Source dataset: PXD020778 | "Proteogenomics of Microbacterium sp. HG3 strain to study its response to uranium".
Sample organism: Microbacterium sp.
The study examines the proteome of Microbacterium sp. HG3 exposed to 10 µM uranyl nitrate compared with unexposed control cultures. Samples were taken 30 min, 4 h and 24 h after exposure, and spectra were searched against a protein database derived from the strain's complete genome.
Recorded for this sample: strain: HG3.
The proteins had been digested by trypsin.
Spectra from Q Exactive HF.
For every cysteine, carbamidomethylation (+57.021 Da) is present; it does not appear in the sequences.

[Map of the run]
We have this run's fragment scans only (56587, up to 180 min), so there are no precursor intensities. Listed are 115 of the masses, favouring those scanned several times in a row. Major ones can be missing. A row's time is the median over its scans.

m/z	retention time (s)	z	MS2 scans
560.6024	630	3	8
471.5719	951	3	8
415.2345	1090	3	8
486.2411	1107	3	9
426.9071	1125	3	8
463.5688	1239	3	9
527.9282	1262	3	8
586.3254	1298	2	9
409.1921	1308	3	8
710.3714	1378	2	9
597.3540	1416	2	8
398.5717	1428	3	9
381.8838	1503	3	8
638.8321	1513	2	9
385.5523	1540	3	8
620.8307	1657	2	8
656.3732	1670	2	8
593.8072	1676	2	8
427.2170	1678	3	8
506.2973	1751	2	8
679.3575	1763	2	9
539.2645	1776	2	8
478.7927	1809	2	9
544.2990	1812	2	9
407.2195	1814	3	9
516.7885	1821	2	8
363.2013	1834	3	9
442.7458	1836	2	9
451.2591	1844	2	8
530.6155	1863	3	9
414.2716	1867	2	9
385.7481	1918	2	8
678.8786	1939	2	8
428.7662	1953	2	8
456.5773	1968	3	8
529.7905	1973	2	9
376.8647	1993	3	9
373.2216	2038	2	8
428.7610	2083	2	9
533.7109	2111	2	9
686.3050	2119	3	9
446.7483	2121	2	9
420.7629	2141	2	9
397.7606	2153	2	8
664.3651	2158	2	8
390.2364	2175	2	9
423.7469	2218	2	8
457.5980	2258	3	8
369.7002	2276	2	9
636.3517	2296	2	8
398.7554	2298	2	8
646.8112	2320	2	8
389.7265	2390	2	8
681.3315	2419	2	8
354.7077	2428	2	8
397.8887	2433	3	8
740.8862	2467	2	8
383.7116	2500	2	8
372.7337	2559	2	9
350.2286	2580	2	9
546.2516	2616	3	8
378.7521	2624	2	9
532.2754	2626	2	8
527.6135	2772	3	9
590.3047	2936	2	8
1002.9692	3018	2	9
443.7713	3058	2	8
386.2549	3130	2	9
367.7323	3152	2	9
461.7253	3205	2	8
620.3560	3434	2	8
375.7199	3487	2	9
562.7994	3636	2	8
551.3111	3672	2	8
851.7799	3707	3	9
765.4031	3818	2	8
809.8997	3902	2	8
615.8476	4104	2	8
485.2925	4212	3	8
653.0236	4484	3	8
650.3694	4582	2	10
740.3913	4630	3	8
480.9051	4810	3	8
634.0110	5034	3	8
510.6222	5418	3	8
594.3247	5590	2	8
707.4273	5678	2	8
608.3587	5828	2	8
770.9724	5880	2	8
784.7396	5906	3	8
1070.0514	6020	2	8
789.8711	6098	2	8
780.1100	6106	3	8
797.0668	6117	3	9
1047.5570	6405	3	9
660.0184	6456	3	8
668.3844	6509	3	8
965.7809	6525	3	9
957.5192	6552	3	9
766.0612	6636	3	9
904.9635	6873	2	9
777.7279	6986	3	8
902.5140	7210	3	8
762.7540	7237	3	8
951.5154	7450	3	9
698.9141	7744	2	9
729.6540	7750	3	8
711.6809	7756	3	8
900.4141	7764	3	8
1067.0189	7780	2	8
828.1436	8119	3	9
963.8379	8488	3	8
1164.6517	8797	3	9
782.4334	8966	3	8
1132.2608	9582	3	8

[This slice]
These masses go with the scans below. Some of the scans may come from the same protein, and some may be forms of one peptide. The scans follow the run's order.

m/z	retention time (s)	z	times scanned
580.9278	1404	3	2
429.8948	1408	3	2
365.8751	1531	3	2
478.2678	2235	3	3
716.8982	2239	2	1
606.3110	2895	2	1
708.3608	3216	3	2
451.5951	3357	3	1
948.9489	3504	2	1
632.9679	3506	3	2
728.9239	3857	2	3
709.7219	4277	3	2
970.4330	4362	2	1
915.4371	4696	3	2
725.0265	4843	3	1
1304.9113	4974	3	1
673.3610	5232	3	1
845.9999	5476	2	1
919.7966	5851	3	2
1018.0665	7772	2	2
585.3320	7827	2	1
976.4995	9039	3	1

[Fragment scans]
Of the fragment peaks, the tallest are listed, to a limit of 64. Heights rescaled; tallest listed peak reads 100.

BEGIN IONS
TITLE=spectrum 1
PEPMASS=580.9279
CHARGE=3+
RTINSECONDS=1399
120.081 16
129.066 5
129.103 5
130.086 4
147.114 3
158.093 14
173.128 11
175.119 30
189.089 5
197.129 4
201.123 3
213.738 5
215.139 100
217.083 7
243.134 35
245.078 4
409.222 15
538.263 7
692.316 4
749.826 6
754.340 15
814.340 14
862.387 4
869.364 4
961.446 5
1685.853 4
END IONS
Match: IEDTDAARDSEESFR (almost certain, 99%)
Source protein: Glutamate--tRNA ligase (gltX, A0ACD4B1W0, Microbacterium maritypicum)
Fragment assignments: 120.08 imm F, 158.09 y1-NH3, 175.12 y1, 189.09 internal DT-CO, 215.14 a2, 217.08 internal DT, 243.13 b2, 245.08 internal ED, 409.22 y3, 538.26 y4, 692.32 y12 2+, 749.83 y13 2+, 754.34 y6, 814.34 y14 2+, 869.36 y7

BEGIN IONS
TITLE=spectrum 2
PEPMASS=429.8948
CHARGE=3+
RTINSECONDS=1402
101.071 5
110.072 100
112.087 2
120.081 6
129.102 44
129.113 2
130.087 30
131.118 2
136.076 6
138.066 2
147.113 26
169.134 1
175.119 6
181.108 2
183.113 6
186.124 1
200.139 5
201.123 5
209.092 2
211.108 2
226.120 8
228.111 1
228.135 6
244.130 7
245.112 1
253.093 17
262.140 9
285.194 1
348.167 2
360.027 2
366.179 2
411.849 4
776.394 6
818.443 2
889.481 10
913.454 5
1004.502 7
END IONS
Match: HDIYREVIDK (almost certain, 99%)
Source protein: Glutamate--tRNA ligase (gltX, A0ACD4B1W0, Microbacterium maritypicum)
Fragment assignments: 110.07 imm H, 112.09 imm R-NH3, 129.10 y1-H2O, 129.11 imm R, 130.09 y1-NH3, 136.08 imm Y, 147.11 y1, 244.13 y2-H2O, 245.11 y2-NH3, 253.09 b2, 262.14 y2, 348.17 b3-H2O, 366.18 b3, 913.45 b7

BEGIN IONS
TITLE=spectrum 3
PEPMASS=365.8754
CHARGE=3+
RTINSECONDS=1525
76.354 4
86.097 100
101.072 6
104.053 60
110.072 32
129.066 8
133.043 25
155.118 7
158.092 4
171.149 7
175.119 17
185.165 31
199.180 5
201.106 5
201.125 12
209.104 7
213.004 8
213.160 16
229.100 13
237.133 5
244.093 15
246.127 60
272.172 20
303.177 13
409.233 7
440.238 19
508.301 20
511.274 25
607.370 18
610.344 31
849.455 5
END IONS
Match: CILVVAHAGR (almost certain, 99%)
Fragment assignments: 86.10 imm L/I, 101.07 internal AG-CO, 110.07 imm H, 129.07 internal AG, 133.04 a1, 158.09 y1-NH3, 175.12 y1, 185.17 internal LV-CO, 209.10 internal AH, 213.16 internal LV, 246.13 a2, 303.18 y3, 440.24 y4, 511.27 y5, 610.34 y6

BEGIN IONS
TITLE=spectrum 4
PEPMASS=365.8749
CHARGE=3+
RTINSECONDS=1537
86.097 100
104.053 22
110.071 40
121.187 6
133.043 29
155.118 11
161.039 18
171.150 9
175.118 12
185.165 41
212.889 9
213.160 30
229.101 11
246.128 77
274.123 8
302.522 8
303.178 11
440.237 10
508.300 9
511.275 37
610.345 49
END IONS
Same precursor as scan 3 and at about the same time. The peaks in common include scan 3's y1, y3, y4, y5 and y6.
Match: CILVVAHAGR (almost certain, 99%)
Fragment assignments: 86.10 imm L/I, 110.07 imm H, 133.04 a1, 175.12 y1, 185.17 internal LV-CO, 213.16 internal LV, 246.13 a2, 274.12 b2, 303.18 y3, 440.24 y4, 511.28 y5, 610.35 y6

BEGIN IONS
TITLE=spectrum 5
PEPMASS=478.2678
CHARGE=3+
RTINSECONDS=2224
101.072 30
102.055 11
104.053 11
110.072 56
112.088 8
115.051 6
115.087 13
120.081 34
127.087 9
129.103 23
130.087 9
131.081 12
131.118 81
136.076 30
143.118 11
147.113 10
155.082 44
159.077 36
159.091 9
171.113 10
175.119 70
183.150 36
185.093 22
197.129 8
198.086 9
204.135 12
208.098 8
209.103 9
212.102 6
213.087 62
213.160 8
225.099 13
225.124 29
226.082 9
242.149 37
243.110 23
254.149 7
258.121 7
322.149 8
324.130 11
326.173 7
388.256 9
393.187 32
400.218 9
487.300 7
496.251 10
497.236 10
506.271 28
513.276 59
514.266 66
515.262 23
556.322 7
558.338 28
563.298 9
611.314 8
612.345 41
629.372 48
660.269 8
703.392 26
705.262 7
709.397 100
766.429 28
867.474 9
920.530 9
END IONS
Match: TGLQNPLPSHALGK (almost certain, 99%)
Fragment assignments: 101.07 imm Q, 110.07 imm H, 129.10 y1-H2O, 130.09 y1-NH3, 131.08 a2, 147.11 y1, 159.08 b2, 204.14 y2, 242.15 internal ALG, 254.15 b3-H2O, 322.15 internal PSH, 388.26 y4, 393.19 internal PSHA, 400.22 b4, 496.25 b5-H2O, 497.24 b5-NH3, 506.27 internal PSHAL, 514.27 b5, 563.30 internal PSHALG, 611.31 b6, 612.35 y6, 709.40 y7

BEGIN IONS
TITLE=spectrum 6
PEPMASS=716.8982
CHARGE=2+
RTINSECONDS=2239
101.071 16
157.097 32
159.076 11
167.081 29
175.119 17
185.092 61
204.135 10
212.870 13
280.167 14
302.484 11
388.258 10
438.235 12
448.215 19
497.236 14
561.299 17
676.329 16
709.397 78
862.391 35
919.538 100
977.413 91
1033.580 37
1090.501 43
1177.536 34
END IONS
The same neutral mass as scan 5, at another charge and at about the same time. Recurring here: scan 5's b2, y2, y4 and y7.
Match: TGLQNPLPSHALGK (highly likely, 90%)
Fragment assignments: 101.07 imm Q, 159.08 b2, 204.14 y2, 388.26 y4, 497.24 b5-NH3, 709.40 y7, 919.54 y9, 1033.58 y10
Apparently also in the isolation window: GTPSIDADDIGSER, 2+, precursor 716.83. Ions: 175.12 y1, 448.22 y4, 561.30 y5, 676.33 y6, 862.39 y8, 977.41 y9, 1090.50 y10, 1177.54 y11

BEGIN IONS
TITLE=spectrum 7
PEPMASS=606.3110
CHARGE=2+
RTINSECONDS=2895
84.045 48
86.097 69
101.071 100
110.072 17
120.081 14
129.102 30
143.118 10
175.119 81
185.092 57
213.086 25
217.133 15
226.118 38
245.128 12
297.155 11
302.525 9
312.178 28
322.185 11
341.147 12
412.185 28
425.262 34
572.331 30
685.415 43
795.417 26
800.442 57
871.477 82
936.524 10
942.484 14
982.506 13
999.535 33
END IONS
Match: DPQADLFLHR (almost certain, 99%)
Source protein: Glutamate--tRNA ligase (gltX, A0ACD4B1W0, Microbacterium maritypicum)
Fragment assignments: 84.05 imm Q-NH3, 86.10 imm L/I, 101.07 imm Q, 110.07 imm H, 120.08 imm F, 175.12 y1, 185.09 a2, 213.09 b2, 226.12 internal PQ, 297.16 internal PQA, 312.18 y2, 341.15 b3, 412.19 b4, 425.26 y3, 572.33 y4, 685.42 y5, 800.44 y6, 871.48 y7, 982.51 y8-NH3, 999.54 y8

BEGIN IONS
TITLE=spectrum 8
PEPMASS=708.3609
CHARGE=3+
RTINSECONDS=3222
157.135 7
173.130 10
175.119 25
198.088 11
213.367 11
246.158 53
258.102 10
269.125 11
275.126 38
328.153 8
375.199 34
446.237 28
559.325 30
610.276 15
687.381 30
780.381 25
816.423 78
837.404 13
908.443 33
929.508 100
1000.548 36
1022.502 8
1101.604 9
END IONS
Match: HHATYVAGANTALEQLAEAR (almost certain, 99%)
Fragment assignments: 175.12 y1, 246.16 y2, 275.13 b2, 328.15 b3-H2O, 375.20 y3, 446.24 y4, 559.33 y5, 610.28 b5, 687.38 y6, 780.38 b7, 816.42 y7, 837.40 b8, 908.44 b9, 929.51 y8, 1000.55 y9, 1101.60 y10

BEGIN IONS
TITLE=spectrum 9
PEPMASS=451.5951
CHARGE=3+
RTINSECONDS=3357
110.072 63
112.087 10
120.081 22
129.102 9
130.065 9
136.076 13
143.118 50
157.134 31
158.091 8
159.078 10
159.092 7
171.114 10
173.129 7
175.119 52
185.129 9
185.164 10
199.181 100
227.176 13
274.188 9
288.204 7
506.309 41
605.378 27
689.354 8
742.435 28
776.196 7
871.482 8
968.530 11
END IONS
Match: LLASPEHVAFLR (almost certain, 99%)
Source protein: D-lactate dehydrogenase (cytochrome) (PWF71_09345, A0AAJ5SLU9, Microbacterium maritypicum)
Fragment assignments: 110.07 imm H, 112.09 imm R-NH3, 120.08 imm F, 143.12 internal VA-CO, 157.13 internal LA-CO, 158.09 y1-NH3, 159.08 internal AS, 171.11 internal VA, 175.12 y1, 185.13 internal LA, 199.18 a2, 227.18 b2, 288.20 y2, 506.31 y4, 605.38 y5, 742.44 y6, 871.48 y7, 968.53 y8

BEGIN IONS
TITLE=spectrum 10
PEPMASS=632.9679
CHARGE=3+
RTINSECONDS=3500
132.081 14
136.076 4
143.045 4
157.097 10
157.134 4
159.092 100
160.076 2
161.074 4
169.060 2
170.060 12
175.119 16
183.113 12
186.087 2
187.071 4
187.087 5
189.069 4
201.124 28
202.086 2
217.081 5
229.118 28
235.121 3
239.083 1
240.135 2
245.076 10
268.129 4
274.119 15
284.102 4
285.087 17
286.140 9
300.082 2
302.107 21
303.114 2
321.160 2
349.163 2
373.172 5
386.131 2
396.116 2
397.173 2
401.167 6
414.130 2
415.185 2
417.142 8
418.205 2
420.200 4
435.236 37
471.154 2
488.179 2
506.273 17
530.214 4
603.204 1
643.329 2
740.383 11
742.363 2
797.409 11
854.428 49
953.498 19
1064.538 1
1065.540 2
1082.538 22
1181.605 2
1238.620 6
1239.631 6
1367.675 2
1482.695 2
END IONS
Match: IDWDEGVEVGGPHAPYR (almost certain, 99%)
Source protein: Glutamate--tRNA ligase (gltX, A0ACD4B1W0, Microbacterium maritypicum)
Fragment assignments: 136.08 imm Y, 157.10 internal GV, 159.09 imm W, 169.06 internal EG-H2O, 175.12 y1, 187.07 internal EG, 201.12 a2, 217.08 internal DE-CO, 229.12 b2, 235.12 internal PH, 245.08 internal DE, 268.13 internal EGV-H2O, 286.14 internal EGV, 321.16 y2-NH3, 349.16 internal GGPH, 401.17 internal DEGV, 415.19 internal EGVE, 417.14 internal DWD, 418.21 y3-NH3, 435.24 y3, 488.18 internal WDEG, 506.27 y4, 643.33 y5, 740.38 y6, 797.41 y7, 854.43 y8, 953.50 y9, 1064.54 y10-H2O, 1065.54 y10-H2O iso1, 1082.54 y10, 1181.61 y11, 1238.62 y12, 1239.63 y12 iso1, 1367.68 y13, 1482.70 y14

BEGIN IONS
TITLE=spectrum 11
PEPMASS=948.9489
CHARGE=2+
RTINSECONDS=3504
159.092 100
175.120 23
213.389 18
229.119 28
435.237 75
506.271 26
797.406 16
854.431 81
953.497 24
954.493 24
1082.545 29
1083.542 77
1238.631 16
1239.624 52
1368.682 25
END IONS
The same neutral mass as scan 10, at another charge and at about the same time. Shared peaks include scan 10's y1, y3, y4, y7, y8, y9, y10 and y12.
Match: IDWDEGVEVGGPHAPYR (almost certain, 99%)
Source protein: Glutamate--tRNA ligase (gltX, A0ACD4B1W0, Microbacterium maritypicum)
Fragment assignments: 159.09 imm W, 175.12 y1, 229.12 b2, 435.24 y3, 506.27 y4, 797.41 y7, 854.43 y8, 953.50 y9, 954.49 y9 iso1, 1082.55 y10, 1238.63 y12

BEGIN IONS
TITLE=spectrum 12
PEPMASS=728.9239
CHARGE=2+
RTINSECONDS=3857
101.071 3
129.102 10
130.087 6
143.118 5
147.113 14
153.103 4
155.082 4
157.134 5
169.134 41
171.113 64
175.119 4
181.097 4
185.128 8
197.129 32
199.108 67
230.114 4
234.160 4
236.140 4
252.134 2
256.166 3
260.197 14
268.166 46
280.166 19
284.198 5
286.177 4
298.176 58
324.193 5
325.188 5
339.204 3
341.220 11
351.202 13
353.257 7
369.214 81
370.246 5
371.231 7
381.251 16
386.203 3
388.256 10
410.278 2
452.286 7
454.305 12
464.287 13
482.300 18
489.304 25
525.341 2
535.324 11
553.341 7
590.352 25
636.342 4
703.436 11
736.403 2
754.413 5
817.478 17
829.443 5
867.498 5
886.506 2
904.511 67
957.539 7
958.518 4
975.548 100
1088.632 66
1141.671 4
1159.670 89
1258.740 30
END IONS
Match: TPVALASNLTTQLK (almost certain, 99%)
Fragment assignments: 101.07 imm Q, 129.10 y1-H2O, 130.09 y1-NH3, 147.11 y1, 157.13 internal AL-CO, 169.13 internal PV-CO, 171.11 a2, 181.10 b2-H2O, 185.13 internal AL, 197.13 internal PV, 199.11 b2, 230.11 internal TQ, 256.17 internal ALA, 260.20 y2, 268.17 internal PVA, 280.17 b3-H2O, 284.20 internal VAL, 298.18 b3, 341.22 a4, 351.20 b4-H2O, 369.21 b4, 370.25 y3-H2O, 371.23 y3-NH3, 381.25 internal PVAL, 386.20 internal LASN, 388.26 y3, 452.29 internal PVALA, 454.31 a5, 464.29 b5-H2O, 482.30 b5, 489.30 y4, 525.34 a6, 535.32 b6-H2O, 553.34 b6, 590.35 y5, 703.44 y6, 736.40 b8-H2O, 754.41 b8, 817.48 y7, 867.50 b9, 886.51 y8-H2O, 904.51 y8, 957.54 y9-H2O, 958.52 y9-NH3, 975.55 y9, 1088.63 y10, 1159.67 y11, 1258.74 y12

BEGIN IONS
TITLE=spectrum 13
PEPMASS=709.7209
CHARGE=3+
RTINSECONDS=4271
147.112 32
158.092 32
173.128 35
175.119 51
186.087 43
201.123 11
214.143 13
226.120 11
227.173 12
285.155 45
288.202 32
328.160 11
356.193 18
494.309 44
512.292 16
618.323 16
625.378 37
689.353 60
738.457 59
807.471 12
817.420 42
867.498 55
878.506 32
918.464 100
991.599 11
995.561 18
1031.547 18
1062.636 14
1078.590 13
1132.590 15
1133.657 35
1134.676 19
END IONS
Match: RVQQLLEQTLTQANSEIR (almost certain, 99%)
Fragment assignments: 158.09 y1-NH3, 175.12 y1, 186.09 internal AN, 227.17 internal LL, 288.20 y2, 356.19 internal VQQ, 512.29 b4, 618.32 y5, 625.38 b5, 689.35 y6, 738.46 b6, 817.42 y7, 867.50 b7, 918.46 y8, 995.56 b8, 1031.55 y9, 1078.59 b9-H2O, 1132.59 y10

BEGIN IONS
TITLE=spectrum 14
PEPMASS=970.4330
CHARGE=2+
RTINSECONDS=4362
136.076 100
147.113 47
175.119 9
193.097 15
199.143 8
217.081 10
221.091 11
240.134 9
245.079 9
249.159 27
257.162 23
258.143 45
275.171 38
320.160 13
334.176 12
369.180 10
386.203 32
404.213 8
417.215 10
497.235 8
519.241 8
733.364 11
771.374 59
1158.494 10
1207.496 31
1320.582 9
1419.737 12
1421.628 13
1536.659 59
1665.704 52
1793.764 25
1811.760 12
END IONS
Match: [-17.0265]-QLGYDNFDRDLTDEQK (highly likely, 90%)
Source protein: a variant or close relative of Glutamate--tRNA ligase (gltX, A0ACD4B1W0, Microbacterium maritypicum)
Fragment assignments: 136.08 imm Y, 147.11 y1, 193.10 internal GY-CO, 217.08 internal TD, 221.09 internal GY, 245.08 internal DE, 257.16 y2-H2O, 258.14 y2-NH3, 275.17 y2, 334.18 internal LGY, 386.20 y3-H2O, 404.21 y3, 519.24 y4, 733.36 y6, 1207.50 b10, 1320.58 b11, 1421.63 b12, 1536.66 b13, 1665.70 b14, 1793.76 b15

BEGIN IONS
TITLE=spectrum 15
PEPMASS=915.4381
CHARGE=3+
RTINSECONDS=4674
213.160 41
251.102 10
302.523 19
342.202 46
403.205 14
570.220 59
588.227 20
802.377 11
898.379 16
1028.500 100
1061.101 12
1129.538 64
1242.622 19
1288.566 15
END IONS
Match: VIELQPNEYADAIYNLHQDDNNR (about even, 60%)
Source protein: Uncharacterized protein (PWF71_14700, A0AAJ5VA82, Microbacterium maritypicum), if the peptide is right
Fragment assignments: 213.16 b2, 342.20 b3, 403.21 y3, 898.38 y7, 1288.57 y10

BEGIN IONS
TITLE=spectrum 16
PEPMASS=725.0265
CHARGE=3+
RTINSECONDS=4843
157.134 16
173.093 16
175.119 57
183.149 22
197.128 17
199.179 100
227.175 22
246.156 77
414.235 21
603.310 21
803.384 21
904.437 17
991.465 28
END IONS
Match: LIATGALYESYSTAEEIDAR (highly likely, 90%)
Source protein: Glutamate--tRNA ligase (gltX, A0ACD4B1W0, Microbacterium maritypicum)
Fragment assignments: 173.09 internal AT, 175.12 y1, 199.18 a2, 227.18 b2, 246.16 y2, 603.31 y5, 803.38 y7, 904.44 y8, 991.47 y9

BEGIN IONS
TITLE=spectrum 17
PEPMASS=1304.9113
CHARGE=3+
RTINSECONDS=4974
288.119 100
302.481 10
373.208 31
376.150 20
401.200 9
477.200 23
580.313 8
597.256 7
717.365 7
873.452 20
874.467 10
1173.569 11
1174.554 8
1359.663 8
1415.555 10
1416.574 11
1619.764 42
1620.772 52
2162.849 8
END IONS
Match: TEGLPDYTPPSDADSM[+15.9949]GGGESNVPYWGQDGVHEIYR (about even, 60%)
Fragment assignments: 288.12 b3, 373.21 a4, 376.15 internal PDY, 401.20 b4, 477.20 internal PDYT, 580.31 y4, 717.37 y5, 873.45 y7, 1173.57 y10, 1359.66 y11, 1619.76 y13, 1620.77 y13 iso1

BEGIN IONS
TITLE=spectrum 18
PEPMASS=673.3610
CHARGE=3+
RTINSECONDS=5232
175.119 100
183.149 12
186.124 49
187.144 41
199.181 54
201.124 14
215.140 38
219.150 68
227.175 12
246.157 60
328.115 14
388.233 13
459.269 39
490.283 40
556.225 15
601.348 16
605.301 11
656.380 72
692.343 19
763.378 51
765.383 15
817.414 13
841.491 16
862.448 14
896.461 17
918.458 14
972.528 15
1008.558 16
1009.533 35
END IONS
Match: LLDGGRPDAIFVASDLMAR selected as M+1 (almost certain, 99%)
Source protein: LacI family DNA-binding transcriptional regulator (PWF71_02205, A0AAJ6AQX4, Microbacterium maritypicum)
Fragment assignments: 175.12 y1, 199.18 a2, 227.18 b2, 246.16 y2, 490.28 y4, 605.30 y5, 692.34 y6, 763.38 y7, 862.45 y8, 1008.56 b10

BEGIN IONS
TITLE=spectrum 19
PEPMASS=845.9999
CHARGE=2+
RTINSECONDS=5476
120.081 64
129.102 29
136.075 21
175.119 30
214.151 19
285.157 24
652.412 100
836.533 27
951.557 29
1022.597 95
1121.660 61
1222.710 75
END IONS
Match: AGGVALTVADALPAPLVR (highly likely, 90%)
Source protein: D-lactate dehydrogenase (cytochrome) (PWF71_09345, A0AAJ5SLU9, Microbacterium maritypicum)
Fragment assignments: 175.12 y1, 285.16 b4, 652.41 y6, 836.53 y8, 951.56 y9, 1022.60 y10, 1121.66 y11, 1222.71 y12

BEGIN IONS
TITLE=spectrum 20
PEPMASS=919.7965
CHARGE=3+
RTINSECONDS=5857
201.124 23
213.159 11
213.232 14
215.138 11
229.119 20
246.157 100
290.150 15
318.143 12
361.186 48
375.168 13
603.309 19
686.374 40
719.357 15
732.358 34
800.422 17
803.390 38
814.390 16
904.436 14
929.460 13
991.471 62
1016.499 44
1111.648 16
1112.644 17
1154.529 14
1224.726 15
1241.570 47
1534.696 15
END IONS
Relative to scan 16, the neutral mass is about 584.31 Da heavier. Recurring here: scan 16's y2, y5, y7, y8 and y9.
Match: EVIDKLIATGALYESYSTAEEIDAR (almost certain, 99%)
Source protein: Glutamate--tRNA ligase (gltX, A0ACD4B1W0, Microbacterium maritypicum)
Fragment assignments: 201.12 a2, 213.16 internal VI, 229.12 b2, 246.16 y2, 361.19 y3, 603.31 y5, 732.36 y6, 803.39 y7, 904.44 y8, 991.47 y9, 1111.65 b11, 1112.64 b11 iso1, 1154.53 y10, 1224.73 b12, 1241.57 y11

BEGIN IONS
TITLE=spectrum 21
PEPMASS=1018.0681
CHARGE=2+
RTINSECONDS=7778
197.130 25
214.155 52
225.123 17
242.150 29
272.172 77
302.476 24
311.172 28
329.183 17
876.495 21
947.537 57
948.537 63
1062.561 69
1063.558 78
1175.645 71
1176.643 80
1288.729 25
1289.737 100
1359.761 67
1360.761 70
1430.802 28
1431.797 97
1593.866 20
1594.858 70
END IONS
Match: QLSLYAALIDAGVTTFVPR (almost certain, 98%)
Source protein: Glutamate--tRNA ligase (gltX, A0ACD4B1W0, Microbacterium maritypicum)
Fragment assignments: 197.13 internal VP, 214.16 a2, 225.12 b2-NH3, 242.15 b2, 272.17 y2, 311.17 b3-H2O, 329.18 b3, 876.50 y8, 947.54 y9, 948.54 y9 iso1, 1062.56 y10, 1063.56 y10 iso1, 1175.65 y11, 1176.64 y11 iso1, 1288.73 y12, 1359.76 y13, 1360.76 y13 iso1, 1430.80 y14, 1593.87 y15

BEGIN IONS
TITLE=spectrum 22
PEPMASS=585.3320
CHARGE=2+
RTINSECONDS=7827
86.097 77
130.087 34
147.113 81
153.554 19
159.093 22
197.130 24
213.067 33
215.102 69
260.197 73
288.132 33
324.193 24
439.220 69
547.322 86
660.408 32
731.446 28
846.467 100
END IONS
Match: [-17.0265]-QLVDALTWLK (almost certain, 99%)
Source protein: Glutamate--tRNA ligase (gltX, A0ACD4B1W0, Microbacterium maritypicum)
Fragment assignments: 86.10 imm L/I, 130.09 y1-NH3, 147.11 y1, 159.09 imm W, 197.13 a2, 215.10 internal VD, 260.20 y2, 288.13 internal TW, 324.19 b3, 439.22 b4, 547.32 y4, 660.41 y5, 731.45 y6, 846.47 y7

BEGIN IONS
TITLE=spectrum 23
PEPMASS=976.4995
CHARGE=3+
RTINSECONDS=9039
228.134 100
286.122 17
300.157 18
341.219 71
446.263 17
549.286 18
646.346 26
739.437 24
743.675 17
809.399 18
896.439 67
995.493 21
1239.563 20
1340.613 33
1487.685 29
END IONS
Match: VQLLGEVPGMVGFLFTDEVSYAEDALK (highly likely, 90%)
Source protein: Glutamate--tRNA ligase (gltX, A0ACD4B1W0, Microbacterium maritypicum)
Fragment assignments: 228.13 b2, 286.12 internal PGM, 300.16 internal LGE, 341.22 b3, 446.26 y4, 646.35 y6, 739.44 b7, 809.40 y7, 896.44 y8, 995.49 y9, 1239.56 y11, 1340.61 y12, 1487.69 y13

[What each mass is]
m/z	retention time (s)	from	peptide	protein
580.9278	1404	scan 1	IEDTDAARDSEESFR	gltX
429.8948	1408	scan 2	HDIYREVIDK	gltX
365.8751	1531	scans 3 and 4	CILVVAHAGR	-
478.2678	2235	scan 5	TGLQNPLPSHALGK	-
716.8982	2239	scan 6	TGLQNPLPSHALGK	-
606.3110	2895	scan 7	DPQADLFLHR	gltX
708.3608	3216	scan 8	HHATYVAGANTALEQLAEAR	-
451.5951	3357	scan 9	LLASPEHVAFLR	D-lactate dehydrogenase (cytochrome) (A0AAJ5SLU9)
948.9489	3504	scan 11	IDWDEGVEVGGPHAPYR	gltX
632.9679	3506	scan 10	IDWDEGVEVGGPHAPYR	gltX
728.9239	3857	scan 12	TPVALASNLTTQLK	-
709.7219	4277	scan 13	RVQQLLEQTLTQANSEIR	-
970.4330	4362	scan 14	[-17.0265]-QLGYDNFDRDLTDEQK	a variant or close relative of gltX
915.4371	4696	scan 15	VIELQPNEYADAIYNLHQDDNNR (uncertain)	Uncharacterized protein (A0AAJ5VA82), if the peptide is right
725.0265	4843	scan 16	LIATGALYESYSTAEEIDAR	gltX
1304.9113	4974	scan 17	TEGLPDYTPPSDADSM[+15.9949]GGGESNVPYWGQDGVHEIYR (uncertain)	-
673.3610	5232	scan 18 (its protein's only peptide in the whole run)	LLDGGRPDAIFVASDLMAR selected as M+1	LacI family DNA-binding transcriptional regulator (A0AAJ6AQX4) (rests on one peptide)
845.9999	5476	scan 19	AGGVALTVADALPAPLVR	D-lactate dehydrogenase (cytochrome) (A0AAJ5SLU9)
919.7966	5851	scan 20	EVIDKLIATGALYESYSTAEEIDAR	gltX
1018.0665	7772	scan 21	QLSLYAALIDAGVTTFVPR	gltX
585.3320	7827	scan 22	[-17.0265]-QLVDALTWLK	gltX
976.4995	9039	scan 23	VQLLGEVPGMVGFLFTDEVSYAEDALK	gltX

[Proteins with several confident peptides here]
- Scans 1, 2, 7, 10, 11, 14, 16, 20, 21, 22 and 23: 10 peptides of Glutamate--tRNA ligase (gltX, A0ACD4B1W0, Microbacterium maritypicum) or of its close relatives.
- Scans 9 and 19: 2 peptides of D-lactate dehydrogenase (cytochrome) (PWF71_09345, A0AAJ5SLU9, Microbacterium maritypicum). These scans cover residues 204-215 and 645-662 of its 944 residues.